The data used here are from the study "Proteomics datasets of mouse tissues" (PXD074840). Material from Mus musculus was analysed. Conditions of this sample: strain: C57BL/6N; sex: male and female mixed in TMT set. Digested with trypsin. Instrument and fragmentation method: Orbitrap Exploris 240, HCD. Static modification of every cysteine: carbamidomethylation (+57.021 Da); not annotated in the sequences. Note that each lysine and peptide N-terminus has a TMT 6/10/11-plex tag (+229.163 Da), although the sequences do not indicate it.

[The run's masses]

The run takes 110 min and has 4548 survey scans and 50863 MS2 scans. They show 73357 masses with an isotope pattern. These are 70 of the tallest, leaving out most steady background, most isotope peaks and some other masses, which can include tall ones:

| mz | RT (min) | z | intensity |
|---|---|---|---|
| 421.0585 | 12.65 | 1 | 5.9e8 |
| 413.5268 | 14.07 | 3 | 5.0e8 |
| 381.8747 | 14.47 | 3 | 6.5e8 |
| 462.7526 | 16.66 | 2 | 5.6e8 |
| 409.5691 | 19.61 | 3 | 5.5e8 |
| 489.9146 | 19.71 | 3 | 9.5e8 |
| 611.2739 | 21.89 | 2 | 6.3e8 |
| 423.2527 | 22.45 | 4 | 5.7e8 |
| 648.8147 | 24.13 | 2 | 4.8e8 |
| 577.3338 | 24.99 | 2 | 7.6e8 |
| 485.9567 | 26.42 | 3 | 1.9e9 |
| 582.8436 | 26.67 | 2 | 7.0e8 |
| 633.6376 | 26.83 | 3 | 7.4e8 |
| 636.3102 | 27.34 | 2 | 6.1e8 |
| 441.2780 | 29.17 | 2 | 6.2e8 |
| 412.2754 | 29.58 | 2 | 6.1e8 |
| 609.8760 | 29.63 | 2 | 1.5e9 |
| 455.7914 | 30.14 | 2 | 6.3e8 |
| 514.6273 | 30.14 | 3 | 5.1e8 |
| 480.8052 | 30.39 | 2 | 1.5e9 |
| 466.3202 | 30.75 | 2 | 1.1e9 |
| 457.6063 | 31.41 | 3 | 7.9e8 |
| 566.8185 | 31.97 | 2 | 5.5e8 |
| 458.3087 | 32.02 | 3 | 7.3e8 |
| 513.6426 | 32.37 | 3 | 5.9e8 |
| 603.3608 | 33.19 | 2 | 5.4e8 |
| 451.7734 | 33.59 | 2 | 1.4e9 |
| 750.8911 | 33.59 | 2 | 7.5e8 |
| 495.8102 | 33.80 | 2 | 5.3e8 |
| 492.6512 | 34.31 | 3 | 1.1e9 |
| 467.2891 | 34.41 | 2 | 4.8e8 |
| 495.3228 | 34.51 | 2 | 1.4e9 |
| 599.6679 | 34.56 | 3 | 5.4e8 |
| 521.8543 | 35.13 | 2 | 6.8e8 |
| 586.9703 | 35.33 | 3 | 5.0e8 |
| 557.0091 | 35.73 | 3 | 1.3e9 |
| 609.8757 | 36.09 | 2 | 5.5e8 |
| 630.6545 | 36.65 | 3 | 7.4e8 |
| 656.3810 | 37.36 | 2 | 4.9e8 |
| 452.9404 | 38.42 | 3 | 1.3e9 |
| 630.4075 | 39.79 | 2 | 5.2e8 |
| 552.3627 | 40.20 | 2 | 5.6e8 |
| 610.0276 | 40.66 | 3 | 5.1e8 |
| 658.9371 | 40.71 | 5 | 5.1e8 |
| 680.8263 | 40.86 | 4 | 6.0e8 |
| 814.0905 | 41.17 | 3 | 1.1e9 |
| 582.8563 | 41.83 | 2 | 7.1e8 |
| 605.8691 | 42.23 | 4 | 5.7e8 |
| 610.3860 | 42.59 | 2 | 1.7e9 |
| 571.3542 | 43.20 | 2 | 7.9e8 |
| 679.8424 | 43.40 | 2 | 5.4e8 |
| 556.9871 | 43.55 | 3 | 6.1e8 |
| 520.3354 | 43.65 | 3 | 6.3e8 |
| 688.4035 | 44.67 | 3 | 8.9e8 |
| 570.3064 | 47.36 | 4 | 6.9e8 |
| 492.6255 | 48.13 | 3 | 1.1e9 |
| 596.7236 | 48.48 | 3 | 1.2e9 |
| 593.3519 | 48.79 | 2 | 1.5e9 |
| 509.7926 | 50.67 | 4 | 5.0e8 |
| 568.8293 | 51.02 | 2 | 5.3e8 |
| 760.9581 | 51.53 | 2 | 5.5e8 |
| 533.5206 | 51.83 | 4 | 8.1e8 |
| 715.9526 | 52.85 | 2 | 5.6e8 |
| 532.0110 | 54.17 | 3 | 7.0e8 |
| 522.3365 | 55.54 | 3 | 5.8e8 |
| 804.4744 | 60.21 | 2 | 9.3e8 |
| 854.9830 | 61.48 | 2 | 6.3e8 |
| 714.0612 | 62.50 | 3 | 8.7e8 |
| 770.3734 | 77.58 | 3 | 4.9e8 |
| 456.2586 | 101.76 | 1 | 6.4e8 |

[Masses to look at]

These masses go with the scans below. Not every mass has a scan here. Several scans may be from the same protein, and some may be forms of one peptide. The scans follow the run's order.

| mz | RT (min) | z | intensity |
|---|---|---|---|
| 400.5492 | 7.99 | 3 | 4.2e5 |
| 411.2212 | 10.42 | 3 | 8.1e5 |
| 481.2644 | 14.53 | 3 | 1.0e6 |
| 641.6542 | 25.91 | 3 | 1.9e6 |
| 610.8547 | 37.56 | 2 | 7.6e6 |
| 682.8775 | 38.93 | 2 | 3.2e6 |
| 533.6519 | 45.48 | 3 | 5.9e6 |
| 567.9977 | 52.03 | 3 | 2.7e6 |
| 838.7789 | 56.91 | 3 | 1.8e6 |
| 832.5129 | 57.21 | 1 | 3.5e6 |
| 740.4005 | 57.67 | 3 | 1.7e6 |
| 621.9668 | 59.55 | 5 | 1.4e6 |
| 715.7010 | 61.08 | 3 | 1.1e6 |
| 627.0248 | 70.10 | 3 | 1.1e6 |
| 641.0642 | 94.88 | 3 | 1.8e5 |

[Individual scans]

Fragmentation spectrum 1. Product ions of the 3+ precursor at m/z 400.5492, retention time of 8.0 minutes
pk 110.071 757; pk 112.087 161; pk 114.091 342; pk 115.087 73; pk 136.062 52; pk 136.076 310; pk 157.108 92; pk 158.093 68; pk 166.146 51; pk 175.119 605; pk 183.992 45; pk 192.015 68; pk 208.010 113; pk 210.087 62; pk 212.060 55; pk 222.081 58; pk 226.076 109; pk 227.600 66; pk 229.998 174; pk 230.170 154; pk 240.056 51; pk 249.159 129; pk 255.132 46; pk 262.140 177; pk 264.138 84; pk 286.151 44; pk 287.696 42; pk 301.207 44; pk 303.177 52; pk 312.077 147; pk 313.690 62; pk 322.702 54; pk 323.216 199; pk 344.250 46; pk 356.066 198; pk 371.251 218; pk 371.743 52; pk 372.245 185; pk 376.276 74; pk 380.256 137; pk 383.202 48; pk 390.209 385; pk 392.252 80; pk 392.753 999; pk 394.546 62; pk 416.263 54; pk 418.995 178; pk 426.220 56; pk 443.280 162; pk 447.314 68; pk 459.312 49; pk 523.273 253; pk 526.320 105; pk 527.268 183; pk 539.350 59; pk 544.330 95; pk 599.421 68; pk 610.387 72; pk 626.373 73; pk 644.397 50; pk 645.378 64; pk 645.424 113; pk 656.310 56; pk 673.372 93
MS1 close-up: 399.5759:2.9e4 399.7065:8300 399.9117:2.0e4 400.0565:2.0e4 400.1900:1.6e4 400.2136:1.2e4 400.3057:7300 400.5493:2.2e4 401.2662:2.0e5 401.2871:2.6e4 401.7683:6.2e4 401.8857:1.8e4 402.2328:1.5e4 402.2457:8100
What each peak is:
- 175.119: y1
- 303.177: y2
- 390.209: y3
- 527.268: y4
- 264.138: y4^2+
- 656.310: y5
- 301.207: b1
- 372.245: b2
- 443.280: b3
- 544.330: b4
- 673.372: b5
- 157.108: y1-18
- 158.093: y1-17
- 286.151: y2-17
- 255.132: y4-18^2+
- 526.320: b4-18
- 344.250: a2
- 645.378: a5
- 394.546: parent-18^3+
- 110.071: Imm-H
- 112.087: Imm-R-17
- 230.170: cleaved tag
Best hit: AAATEHSQR
Confidence: very strong
From: 26S proteasome non-ATPase regulatory subunit 3 (Psmd3, P14685)

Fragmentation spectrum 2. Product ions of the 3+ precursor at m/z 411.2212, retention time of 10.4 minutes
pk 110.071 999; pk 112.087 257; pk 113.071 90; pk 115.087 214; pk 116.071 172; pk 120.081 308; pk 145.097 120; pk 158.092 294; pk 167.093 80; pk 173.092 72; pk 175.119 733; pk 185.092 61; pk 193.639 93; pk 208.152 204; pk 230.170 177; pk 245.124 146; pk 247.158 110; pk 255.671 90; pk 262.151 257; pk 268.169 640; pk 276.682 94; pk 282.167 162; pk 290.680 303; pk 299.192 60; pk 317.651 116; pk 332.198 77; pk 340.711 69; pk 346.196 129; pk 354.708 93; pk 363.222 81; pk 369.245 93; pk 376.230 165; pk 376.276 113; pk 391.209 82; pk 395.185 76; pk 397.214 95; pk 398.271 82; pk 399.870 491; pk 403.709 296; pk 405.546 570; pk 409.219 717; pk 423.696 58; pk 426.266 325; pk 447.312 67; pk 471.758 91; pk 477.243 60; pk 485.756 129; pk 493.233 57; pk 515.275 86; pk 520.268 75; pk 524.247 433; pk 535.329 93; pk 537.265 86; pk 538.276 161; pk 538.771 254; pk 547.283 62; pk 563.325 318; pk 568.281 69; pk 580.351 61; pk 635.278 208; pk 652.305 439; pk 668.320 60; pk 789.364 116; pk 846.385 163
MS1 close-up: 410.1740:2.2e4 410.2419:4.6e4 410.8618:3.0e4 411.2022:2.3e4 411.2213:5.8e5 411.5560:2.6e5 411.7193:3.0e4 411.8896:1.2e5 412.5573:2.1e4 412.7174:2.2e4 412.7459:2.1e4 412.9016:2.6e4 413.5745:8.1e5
What each peak is:
- 175.119: y1
- 262.151: y2
- 409.219: y3
- 524.247: y4
- 652.305: y5
- 789.364: y6
- 395.185: y6^2+
- 846.385: y7
- 423.696: y7^2+
- 193.639: b1^2+
- 580.351: b3
- 290.680: b3^2+
- 354.708: b4^2+
- 485.756: b6^2+
- 158.092: y1-17
- 245.124: y2-17
- 391.209: y3-18
- 635.278: y5-17
- 317.651: y5-18^2+
- 426.266: b2-17
- 563.325: b3-17
- 282.167: b3-17^2+
- 346.196: b4-17^2+
- 403.709: b5-17^2+
- 477.243: b6-17^2+
- 520.268: b7-18^2+
- 405.546: parent-17^3+
- 110.071: Imm-H
- 112.087: Imm-R-17
- 120.081: Imm-F
- 230.170: cleaved tag
Best hit: RGHQDFSR
Confidence: very strong
From: Cytoskeleton-associated protein 4 (Ckap4, Q8BMK4)

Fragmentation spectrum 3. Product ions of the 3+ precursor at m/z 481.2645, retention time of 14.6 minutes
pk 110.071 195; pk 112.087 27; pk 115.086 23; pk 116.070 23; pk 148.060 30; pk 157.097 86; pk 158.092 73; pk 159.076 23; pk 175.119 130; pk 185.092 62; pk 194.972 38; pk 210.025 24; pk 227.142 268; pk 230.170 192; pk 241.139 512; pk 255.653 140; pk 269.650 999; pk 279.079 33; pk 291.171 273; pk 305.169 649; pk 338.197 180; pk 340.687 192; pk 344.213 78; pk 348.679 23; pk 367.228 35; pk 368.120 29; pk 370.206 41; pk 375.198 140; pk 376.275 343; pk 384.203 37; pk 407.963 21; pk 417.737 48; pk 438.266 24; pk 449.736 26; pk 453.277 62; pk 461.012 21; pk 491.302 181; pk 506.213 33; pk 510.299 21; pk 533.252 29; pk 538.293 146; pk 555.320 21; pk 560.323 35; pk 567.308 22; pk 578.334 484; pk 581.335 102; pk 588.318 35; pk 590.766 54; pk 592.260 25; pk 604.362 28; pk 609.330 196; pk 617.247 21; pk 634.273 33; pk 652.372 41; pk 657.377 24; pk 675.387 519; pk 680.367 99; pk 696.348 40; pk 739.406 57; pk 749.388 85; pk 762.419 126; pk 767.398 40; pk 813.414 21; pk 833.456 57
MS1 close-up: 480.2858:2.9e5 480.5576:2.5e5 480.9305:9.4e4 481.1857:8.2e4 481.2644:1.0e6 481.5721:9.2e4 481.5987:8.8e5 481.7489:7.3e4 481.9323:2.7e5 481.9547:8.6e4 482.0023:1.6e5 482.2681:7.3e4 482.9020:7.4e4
What each peak is:
- 376.275: y1
- 491.302: y2
- 578.334: y3
- 675.387: y4
- 338.197: y4^2+
- 762.419: y5
- 833.456: y6
- 344.213: b2
- 241.139: b3^2+
- 538.293: b4
- 269.650: b4^2+
- 609.330: b5
- 305.169: b5^2+
- 680.367: b6
- 340.687: b6^2+
- 767.398: b7
- 384.203: b7^2+
- 560.323: y3-18
- 657.377: y4-18
- 749.388: b7-18
- 375.198: b7-18^2+
- 453.277: a3
- 510.299: a4
- 581.335: a5
- 652.372: a6
- 739.406: a7
- 157.097: int SP-28
- 159.076: int AS
- 185.092: int SP
- 110.071: Imm-H
- 230.170: cleaved tag
Best hit: GGHGAASPSDK
Confidence: very strong
From: Cytoskeleton-associated protein 4 (Ckap4, Q8BMK4)

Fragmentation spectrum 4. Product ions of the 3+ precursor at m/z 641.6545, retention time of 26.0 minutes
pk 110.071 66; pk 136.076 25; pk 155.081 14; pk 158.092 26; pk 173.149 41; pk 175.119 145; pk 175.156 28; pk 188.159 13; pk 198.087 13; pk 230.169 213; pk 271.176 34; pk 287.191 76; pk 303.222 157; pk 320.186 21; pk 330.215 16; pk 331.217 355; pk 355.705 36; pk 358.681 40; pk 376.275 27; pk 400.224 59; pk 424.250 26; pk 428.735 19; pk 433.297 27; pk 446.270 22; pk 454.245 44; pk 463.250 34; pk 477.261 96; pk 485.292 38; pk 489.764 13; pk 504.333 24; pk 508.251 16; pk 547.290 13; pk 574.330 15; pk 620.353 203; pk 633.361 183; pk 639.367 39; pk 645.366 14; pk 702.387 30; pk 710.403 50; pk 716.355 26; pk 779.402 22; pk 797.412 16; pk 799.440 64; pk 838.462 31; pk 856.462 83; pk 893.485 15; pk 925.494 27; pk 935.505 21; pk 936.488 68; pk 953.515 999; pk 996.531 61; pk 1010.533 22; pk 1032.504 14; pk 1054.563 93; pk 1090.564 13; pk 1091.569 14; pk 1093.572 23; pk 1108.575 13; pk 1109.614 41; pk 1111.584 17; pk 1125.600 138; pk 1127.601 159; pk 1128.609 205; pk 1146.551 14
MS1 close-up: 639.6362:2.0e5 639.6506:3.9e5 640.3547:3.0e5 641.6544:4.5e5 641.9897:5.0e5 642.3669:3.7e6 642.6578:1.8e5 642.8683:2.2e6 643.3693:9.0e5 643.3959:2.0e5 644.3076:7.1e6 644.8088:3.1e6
What each peak is:
- 376.275: y1
- 433.297: y2
- 504.333: y3
- 287.191: b1
- 424.250: b2
- 716.355: b4
- 358.681: b4^2+
- 797.412: b5-18
- 110.071: Imm-H
- 136.076: Imm-Y
- 230.169: cleaved tag
Best hit: GHYEVTGSDDEAGK
Confidence: strong
From: AHNAK nucleoprotein (Ahnak, E9Q616)
Looks chimeric with: TPGPGAQSALR/2 at m/z 642.37, with y1 175.119, y4 446.270, b3 485.292, y5 574.330, b5 639.367, y6 645.366, y7 702.387, b6 710.403, y8 799.440, b7 838.462, y9 856.462, b8 925.494, y10 953.515, b9 996.531, b10 1109.614

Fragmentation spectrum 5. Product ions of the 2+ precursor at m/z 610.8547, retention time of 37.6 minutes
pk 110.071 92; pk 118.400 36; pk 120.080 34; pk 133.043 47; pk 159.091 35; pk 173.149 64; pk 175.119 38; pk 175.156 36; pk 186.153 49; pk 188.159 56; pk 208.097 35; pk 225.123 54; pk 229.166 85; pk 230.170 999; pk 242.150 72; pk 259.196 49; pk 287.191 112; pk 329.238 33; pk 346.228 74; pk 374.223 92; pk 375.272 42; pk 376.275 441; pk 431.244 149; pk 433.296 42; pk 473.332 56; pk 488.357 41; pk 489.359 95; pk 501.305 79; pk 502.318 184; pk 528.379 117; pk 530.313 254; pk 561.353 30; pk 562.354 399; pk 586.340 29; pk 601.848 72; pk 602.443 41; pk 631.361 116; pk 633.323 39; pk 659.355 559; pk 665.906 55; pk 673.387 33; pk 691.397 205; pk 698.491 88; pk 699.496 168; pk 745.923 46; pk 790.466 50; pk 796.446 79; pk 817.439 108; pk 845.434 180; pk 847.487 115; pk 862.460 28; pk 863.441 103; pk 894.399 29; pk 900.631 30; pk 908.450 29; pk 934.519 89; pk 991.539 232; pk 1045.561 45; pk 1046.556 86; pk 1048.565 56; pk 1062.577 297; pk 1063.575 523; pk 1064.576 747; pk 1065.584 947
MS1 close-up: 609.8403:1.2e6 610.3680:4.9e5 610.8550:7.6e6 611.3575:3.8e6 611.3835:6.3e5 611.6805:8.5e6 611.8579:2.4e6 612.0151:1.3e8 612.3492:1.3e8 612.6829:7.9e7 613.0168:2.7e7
What each peak is:
- 376.275: y1
- 562.354: y2
- 691.397: y3
- 790.466: y4
- 847.487: y5
- 934.519: y6
- 287.191: b1
- 374.223: b2
- 431.244: b3
- 530.313: b4
- 659.355: b5
- 845.434: b6
- 673.387: y3-18
- 259.196: a1
- 346.228: a2
- 502.318: a4
- 631.361: a5
- 817.439: a6
- 601.848: parent-18^2+
- 159.091: Imm-W
- 230.170: cleaved tag
Best hit: GSGVEWK
Confidence: very strong
From: AHNAK nucleoprotein (Ahnak, E9Q616)

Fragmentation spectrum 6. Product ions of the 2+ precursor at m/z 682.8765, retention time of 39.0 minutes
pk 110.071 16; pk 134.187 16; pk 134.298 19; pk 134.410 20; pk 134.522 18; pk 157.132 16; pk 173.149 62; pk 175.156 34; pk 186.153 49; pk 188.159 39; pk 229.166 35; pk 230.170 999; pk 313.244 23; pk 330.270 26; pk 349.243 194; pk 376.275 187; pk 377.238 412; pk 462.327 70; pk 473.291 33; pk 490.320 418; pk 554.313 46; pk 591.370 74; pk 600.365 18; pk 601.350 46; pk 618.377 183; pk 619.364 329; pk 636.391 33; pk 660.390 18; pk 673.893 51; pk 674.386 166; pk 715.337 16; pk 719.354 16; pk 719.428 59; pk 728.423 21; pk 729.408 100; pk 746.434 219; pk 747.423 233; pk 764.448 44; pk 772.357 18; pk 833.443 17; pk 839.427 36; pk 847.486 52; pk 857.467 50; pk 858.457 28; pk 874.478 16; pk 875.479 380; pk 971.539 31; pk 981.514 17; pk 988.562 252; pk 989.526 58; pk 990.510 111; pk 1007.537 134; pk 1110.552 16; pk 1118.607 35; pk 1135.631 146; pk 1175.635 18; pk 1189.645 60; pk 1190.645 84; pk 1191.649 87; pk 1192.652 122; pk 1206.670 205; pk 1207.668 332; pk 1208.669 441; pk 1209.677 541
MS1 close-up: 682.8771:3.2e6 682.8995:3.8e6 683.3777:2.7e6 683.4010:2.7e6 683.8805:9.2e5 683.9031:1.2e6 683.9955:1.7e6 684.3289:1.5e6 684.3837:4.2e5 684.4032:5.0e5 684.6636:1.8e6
What each peak is:
- 376.275: y1
- 674.386: y4-17
- 230.170: cleaved tag
Best hit: WEESEVK
Confidence: weak
From: AHNAK nucleoprotein (Ahnak, E9Q616), if the peptide is right
Looks chimeric with: FLEQQNK/2 at m/z 682.90, with b2 490.320, y3 618.377, b3 619.364, y4 746.434, b4 747.423, b5 875.479, y6 988.562, b6 989.526

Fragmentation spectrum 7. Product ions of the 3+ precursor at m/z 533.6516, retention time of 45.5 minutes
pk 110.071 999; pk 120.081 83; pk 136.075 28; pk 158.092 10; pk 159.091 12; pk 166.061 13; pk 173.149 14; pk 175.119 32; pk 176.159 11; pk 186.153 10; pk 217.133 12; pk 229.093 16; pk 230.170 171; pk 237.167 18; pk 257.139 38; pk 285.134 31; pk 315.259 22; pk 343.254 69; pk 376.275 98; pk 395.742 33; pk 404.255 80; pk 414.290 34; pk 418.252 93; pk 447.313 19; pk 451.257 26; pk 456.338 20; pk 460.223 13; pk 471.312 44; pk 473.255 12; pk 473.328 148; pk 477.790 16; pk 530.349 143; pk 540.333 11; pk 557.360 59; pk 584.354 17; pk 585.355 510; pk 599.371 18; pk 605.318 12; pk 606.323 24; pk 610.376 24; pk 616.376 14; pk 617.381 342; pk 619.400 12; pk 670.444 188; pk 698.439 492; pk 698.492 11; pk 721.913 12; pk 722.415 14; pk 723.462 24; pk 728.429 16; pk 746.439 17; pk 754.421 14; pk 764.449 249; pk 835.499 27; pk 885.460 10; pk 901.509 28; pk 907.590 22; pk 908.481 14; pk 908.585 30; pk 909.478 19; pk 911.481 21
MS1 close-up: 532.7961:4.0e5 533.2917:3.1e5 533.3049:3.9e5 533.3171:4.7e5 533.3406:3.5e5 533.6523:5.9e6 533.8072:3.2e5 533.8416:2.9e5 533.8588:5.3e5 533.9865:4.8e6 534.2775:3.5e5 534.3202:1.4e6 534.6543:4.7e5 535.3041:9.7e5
What each peak is:
- 376.275: y1
- 473.328: y2
- 237.167: y2^2+
- 530.349: y3
- 617.381: y4
- 764.449: y5
- 901.509: y6
- 451.257: y6^2+
- 343.254: b1
- 414.290: b2
- 471.312: b3
- 585.355: b4
- 698.439: b5
- 835.499: b6
- 418.252: b6^2+
- 599.371: y4-18
- 746.439: y5-18
- 315.259: a1
- 557.360: a4
- 670.444: a5
- 257.139: int HF-28
- 285.134: int HF
- 110.071: Imm-H
- 120.081: Imm-F
- 230.170: cleaved tag
Best hit: LAGNLHFSGPK
Confidence: very strong
From: AHNAK nucleoprotein (Ahnak, E9Q616)

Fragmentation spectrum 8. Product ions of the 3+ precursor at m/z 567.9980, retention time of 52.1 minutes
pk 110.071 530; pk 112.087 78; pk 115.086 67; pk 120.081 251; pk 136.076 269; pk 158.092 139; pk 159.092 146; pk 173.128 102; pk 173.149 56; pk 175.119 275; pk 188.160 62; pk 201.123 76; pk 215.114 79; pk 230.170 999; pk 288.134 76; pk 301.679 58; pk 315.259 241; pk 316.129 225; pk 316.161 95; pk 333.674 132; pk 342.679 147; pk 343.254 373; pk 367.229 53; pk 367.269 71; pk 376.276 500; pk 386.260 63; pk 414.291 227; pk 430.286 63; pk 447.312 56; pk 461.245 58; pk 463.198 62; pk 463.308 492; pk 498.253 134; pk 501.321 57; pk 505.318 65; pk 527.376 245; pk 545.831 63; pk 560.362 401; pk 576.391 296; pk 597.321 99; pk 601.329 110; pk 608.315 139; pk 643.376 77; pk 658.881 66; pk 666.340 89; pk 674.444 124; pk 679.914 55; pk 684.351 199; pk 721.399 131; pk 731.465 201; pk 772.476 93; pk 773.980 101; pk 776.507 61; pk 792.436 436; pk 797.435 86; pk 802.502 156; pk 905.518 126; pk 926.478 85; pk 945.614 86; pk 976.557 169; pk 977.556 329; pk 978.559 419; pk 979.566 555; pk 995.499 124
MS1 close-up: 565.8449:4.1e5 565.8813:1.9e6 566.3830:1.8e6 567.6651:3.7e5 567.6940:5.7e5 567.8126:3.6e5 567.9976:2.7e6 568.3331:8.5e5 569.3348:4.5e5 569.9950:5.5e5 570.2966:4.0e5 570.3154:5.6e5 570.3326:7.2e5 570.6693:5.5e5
What each peak is:
- 376.276: y1
- 463.308: y2
- 576.391: y3
- 776.507: y5
- 367.229: b1
- 597.321: b3
- 684.351: b4
- 342.679: b4^2+
- 797.435: b5
- 926.478: b6
- 666.340: b4-18
- 333.674: b4-18^2+
- 995.499: b7-18
- 498.253: b7-18^2+
- 110.071: Imm-H
- 230.170: cleaved tag
Best hit: HTESLESLLSK
Confidence: very strong
From: Cytoskeleton-associated protein 4 (Ckap4, Q8BMK4)

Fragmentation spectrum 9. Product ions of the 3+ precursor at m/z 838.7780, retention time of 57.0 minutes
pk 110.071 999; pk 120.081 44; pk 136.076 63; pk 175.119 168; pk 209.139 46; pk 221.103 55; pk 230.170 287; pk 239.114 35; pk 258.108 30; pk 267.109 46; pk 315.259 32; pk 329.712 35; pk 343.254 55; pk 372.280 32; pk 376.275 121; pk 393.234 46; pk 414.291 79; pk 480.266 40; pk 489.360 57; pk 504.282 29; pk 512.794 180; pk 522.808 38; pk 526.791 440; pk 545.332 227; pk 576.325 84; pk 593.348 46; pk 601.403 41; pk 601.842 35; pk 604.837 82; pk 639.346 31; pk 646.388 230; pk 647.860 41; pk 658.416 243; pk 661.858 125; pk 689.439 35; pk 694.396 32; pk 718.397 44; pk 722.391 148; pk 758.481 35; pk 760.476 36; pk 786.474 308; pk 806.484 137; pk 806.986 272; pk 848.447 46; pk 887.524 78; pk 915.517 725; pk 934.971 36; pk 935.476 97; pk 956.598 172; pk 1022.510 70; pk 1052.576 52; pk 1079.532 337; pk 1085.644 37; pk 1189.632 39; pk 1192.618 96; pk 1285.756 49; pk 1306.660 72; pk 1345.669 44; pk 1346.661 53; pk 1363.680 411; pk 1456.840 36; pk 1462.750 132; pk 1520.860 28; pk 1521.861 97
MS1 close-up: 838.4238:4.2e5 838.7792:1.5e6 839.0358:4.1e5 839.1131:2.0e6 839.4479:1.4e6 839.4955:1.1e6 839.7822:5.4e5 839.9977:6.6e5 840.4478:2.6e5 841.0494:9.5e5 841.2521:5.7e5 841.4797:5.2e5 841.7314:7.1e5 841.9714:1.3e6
What each peak is:
- 175.119: y1
- 646.388: y6
- 848.447: y8
- 935.476: y9
- 1022.510: y10
- 1079.532: y11
- 1192.618: y12
- 1306.660: y13
- 1363.680: y14
- 1462.750: y15
- 343.254: b1
- 414.291: b2
- 545.332: b3
- 658.416: b4
- 786.474: b5
- 915.517: b6
- 1052.576: b7
- 526.791: b7^2+
- 576.325: b8^2+
- 604.837: b9^2+
- 661.858: b10^2+
- 718.397: b11^2+
- 934.971: b16^2+
- 1345.669: y14-18
- 1346.661: y14-17
- 315.259: a1
- 758.481: a5
- 887.524: a6
- 239.114: int EH-28
- 258.108: int QE
- 267.109: int EH
- 110.071: Imm-H
- 230.170: cleaved tag
Best hit: LAMLQEHVGNLGSSSDLASTVR
Confidence: very strong
From: Cytoskeleton-associated protein 4 (Ckap4, Q8BMK4)
Looks chimeric with: YSLEPVAAELK/2 at m/z 839.50, with y1 376.275, b2 480.266, y2 489.360, b3 593.348, y4 689.439, b4 722.391, y5 760.476, y7 956.598, y8 1085.644, b9 1189.632, y10 1285.756

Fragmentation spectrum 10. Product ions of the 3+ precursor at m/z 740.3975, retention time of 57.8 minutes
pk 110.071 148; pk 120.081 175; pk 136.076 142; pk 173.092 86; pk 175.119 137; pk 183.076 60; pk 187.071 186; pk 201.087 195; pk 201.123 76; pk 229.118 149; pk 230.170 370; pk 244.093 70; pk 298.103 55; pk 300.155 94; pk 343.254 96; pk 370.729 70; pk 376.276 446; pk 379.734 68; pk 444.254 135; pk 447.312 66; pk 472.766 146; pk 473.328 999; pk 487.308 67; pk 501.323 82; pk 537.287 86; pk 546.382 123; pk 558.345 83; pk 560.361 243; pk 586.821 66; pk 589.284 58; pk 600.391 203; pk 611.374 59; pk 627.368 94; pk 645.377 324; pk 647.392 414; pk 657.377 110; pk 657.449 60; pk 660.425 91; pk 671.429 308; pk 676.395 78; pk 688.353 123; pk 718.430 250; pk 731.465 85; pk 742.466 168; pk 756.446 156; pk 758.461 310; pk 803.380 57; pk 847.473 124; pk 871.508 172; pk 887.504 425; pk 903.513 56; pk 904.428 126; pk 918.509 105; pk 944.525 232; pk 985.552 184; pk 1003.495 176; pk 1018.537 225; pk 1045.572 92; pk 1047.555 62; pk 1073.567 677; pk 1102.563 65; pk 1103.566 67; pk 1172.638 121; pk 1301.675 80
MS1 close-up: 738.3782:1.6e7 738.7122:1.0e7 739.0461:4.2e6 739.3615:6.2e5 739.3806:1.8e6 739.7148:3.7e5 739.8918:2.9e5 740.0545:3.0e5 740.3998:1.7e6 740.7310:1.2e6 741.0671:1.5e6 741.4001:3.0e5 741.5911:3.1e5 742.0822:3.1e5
What each peak is:
- 376.276: y1
- 473.328: y2
- 560.361: y3
- 647.392: y4
- 718.430: y5
- 847.473: y6
- 918.509: y7
- 1047.555: y8
- 501.323: b3
- 558.345: b4
- 645.377: b5
- 758.461: b6
- 887.504: b7
- 944.525: b8
- 1073.567: b9
- 1172.638: b10
- 1301.675: b11
- 627.368: b5-18
- 1045.572: a9
- 173.092: int EA-28
- 183.076: int EA-18
- 187.071: int EG
- 201.087: int EA
- 201.123: int SL
- 229.118: int EV
- 300.155: int LEG
- 230.170: cleaved tag
Best hit: ASLGSLEGEVEAEASSPK
Confidence: very strong
From: AHNAK nucleoprotein (Ahnak, E9Q616)

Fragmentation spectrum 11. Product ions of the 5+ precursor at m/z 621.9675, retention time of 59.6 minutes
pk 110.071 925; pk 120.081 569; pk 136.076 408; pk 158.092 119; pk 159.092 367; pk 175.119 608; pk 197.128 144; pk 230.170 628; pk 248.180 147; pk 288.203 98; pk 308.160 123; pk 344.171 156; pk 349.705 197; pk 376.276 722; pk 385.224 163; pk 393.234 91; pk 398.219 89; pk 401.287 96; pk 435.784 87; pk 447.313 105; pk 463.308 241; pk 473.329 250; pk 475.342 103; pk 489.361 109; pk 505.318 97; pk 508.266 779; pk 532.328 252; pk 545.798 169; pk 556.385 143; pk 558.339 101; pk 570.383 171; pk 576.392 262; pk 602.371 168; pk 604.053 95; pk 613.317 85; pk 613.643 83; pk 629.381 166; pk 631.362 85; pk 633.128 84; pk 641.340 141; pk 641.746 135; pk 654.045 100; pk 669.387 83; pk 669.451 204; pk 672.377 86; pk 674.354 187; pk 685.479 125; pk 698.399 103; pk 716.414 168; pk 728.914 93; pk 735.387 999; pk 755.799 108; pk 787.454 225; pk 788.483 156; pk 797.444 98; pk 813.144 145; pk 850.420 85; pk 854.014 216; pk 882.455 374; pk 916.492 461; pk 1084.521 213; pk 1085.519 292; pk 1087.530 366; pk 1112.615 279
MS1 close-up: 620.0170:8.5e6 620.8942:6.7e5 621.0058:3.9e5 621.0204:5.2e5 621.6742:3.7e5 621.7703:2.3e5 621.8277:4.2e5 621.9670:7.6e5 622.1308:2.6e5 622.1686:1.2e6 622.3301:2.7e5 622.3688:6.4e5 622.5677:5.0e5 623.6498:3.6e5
What each peak is:
- 175.119: y1
- 288.203: y2
- 401.287: y3
- 532.328: y4
- 669.387: y5
- 1084.521: y9
- 556.385: b6^2+
- 604.053: b10^3+
- 641.746: b11^3+
- 755.799: b14^3+
- 813.144: b16^3+
- 158.092: y1-17
- 110.071: Imm-H
- 230.170: cleaved tag
Best hit: IANLLKPDKEIVQDGDHMIIR
Confidence: very strong
From: Retinol-binding protein 1 (Rbp1, Q00915)

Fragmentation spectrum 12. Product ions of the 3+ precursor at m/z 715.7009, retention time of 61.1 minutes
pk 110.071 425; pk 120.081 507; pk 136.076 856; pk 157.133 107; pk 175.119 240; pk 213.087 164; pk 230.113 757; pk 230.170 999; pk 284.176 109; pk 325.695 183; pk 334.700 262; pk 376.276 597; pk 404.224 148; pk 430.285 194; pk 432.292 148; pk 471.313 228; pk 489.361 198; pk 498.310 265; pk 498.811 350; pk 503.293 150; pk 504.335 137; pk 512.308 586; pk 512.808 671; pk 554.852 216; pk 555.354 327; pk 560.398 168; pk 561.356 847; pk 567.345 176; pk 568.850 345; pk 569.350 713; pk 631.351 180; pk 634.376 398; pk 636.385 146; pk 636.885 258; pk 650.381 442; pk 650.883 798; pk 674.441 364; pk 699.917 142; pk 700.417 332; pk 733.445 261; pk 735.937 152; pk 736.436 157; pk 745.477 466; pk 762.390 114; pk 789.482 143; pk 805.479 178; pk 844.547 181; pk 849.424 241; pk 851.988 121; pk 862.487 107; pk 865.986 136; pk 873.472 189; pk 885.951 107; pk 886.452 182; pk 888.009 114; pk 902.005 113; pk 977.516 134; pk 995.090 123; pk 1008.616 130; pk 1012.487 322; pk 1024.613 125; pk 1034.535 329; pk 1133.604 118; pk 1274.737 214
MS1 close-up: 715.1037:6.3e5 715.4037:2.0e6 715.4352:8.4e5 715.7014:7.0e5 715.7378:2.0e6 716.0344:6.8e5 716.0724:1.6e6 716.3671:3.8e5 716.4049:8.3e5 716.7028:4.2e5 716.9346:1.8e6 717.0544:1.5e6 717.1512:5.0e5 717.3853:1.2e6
What each peak is:
- 175.119: y1
- 404.224: y4
- 503.293: y5
- 631.351: y6
- 762.390: y7
- 849.424: y8
- 1012.487: y9
- 471.313: b2
- 634.376: b3
- 733.445: b4
- 862.487: b5
- 977.516: b6
- 1034.535: b7
- 1133.604: b8
- 230.113: int ASA
- 136.076: Imm-Y
- 230.170: cleaved tag
Best hit: LQYVEDGVYSMQVASAR
Confidence: very strong
From: Cytoskeleton-associated protein 4 (Ckap4, Q8BMK4)
Looks chimeric with: KLYCIYVAIGQK/3 at m/z 715.10, with y1 376.276, y2 504.335, y3 561.356, y4 674.441, y5 745.477, y6 844.547

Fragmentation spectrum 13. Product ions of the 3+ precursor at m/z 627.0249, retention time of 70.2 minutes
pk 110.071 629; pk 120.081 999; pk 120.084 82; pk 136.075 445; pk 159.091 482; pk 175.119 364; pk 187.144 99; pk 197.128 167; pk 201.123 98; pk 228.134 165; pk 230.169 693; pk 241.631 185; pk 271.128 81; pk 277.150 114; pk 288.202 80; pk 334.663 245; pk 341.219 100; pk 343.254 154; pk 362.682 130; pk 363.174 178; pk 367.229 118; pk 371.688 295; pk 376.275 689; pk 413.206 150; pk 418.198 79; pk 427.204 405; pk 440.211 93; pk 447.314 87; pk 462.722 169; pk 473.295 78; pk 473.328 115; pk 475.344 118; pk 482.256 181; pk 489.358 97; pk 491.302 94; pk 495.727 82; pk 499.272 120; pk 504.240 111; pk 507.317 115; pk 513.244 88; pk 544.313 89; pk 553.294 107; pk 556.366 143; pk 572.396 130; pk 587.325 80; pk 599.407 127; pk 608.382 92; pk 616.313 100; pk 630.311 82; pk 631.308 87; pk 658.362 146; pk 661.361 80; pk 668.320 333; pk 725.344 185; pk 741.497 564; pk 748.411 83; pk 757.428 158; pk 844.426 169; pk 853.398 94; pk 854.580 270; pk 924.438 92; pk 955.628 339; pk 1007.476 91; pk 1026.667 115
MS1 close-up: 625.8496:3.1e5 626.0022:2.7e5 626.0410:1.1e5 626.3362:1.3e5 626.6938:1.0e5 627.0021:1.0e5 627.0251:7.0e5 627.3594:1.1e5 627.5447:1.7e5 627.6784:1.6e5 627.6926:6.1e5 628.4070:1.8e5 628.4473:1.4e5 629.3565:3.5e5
What each peak is:
- 175.119: y1
- 288.202: y2
- 741.497: y6
- 854.580: y7
- 955.628: y8
- 1026.667: y9
- 367.229: b1
- 482.256: b2
- 241.631: b2^2+
- 553.294: b3
- 277.150: b3^2+
- 668.320: b4
- 334.663: b4^2+
- 725.344: b5
- 363.174: b5^2+
- 853.398: b6
- 427.204: b6^2+
- 924.438: b7
- 462.722: b7^2+
- 513.244: b8^2+
- 748.411: y14-17^2+
- 418.198: b6-18^2+
- 1007.476: b8-18
- 504.240: b8-18^2+
- 228.134: int LN
- 341.219: int LLN
- 110.071: Imm-H
- 230.169: cleaved tag
Best hit: HDADGQATLLNLLLR
Confidence: very strong
From: 26S proteasome non-ATPase regulatory subunit 3 (Psmd3, P14685)

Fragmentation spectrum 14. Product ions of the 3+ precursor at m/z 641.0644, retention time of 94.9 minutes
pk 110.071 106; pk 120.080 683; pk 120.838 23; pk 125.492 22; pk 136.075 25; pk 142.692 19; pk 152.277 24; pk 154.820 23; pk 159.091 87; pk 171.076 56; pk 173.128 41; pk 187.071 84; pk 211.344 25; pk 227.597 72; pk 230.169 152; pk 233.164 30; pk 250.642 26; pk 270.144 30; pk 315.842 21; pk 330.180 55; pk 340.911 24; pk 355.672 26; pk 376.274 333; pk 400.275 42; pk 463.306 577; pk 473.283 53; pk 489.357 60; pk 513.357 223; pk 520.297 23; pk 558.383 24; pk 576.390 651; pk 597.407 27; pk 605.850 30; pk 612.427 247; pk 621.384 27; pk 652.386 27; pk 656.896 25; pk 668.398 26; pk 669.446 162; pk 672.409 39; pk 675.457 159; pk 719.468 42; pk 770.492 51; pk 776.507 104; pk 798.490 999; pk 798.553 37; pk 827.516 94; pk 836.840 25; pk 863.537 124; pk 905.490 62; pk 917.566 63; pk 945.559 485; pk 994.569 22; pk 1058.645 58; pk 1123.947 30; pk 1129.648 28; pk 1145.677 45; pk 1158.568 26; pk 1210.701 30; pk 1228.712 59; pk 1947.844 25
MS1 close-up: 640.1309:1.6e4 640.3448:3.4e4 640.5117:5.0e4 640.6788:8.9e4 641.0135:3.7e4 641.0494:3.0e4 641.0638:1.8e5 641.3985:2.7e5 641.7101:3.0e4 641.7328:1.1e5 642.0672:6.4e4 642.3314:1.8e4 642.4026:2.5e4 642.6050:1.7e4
What each peak is:
- 376.274: y1
- 463.306: y2
- 576.390: y3
- 675.457: y4
- 776.507: y5
- 863.537: y6
- 400.275: b2
- 513.357: b3
- 612.427: b4
- 669.446: b5
- 798.490: b6
- 945.559: b7
- 1058.645: b8
- 1145.677: b9
- 558.383: y3-18
- 1228.712: b10-18
- 770.492: a6
- 917.566: a7
- 187.071: int GE
- 120.080: Imm-F
- 230.169: cleaved tag
Best hit: GLLVGEFLSTVLSK
Confidence: very strong
From: Complement C5 (C5, P06684)

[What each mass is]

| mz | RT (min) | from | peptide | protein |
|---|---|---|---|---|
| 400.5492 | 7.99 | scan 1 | AAATEHSQR | Psmd3 |
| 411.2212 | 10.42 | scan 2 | RGHQDFSR | Ckap4 |
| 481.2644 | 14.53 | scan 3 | GGHGAASPSDK | Ckap4 |
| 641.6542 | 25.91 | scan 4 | GHYEVTGSDDEAGK | Ahnak |
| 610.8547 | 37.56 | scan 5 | GSGVEWK | Ahnak |
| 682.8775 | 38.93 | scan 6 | WEESEVK (uncertain) | Ahnak, if the peptide is right |
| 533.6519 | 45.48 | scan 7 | LAGNLHFSGPK | Ahnak |
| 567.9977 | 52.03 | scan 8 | HTESLESLLSK | Ckap4 |
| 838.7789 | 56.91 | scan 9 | LAMLQEHVGNLGSSSDLASTVR | Ckap4 |
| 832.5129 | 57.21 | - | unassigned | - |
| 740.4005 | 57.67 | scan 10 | ASLGSLEGEVEAEASSPK | Ahnak |
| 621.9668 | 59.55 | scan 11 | IANLLKPDKEIVQDGDHMIIR | Rbp1 |
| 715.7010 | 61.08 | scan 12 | LQYVEDGVYSMQVASAR | Ckap4 |
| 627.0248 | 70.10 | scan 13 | HDADGQATLLNLLLR | Psmd3 |
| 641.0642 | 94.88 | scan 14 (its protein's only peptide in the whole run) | GLLVGEFLSTVLSK | C5 (rests on one peptide) |

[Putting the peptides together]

- Scans 1 and 13: 2 peptides of 26S proteasome non-ATPase regulatory subunit 3 (Psmd3, P14685). These scans cover residues 53-61 and 238-252 of its 530 residues.
- Scans 2, 3, 8, 9 and 12: 5 peptides of Cytoskeleton-associated protein 4 (Ckap4, Q8BMK4). These scans cover residues 11-21, 118-125, 393-420 and 428-449 of its 575 residues.
- Scans 4, 5, 7 and 10: 4 peptides of AHNAK nucleoprotein (Ahnak, E9Q616). These scans cover residues 5365-5371, 5386-5396, 5521-5538 and 5600-5613 of its 5656 residues. Scan 6 may belong here too.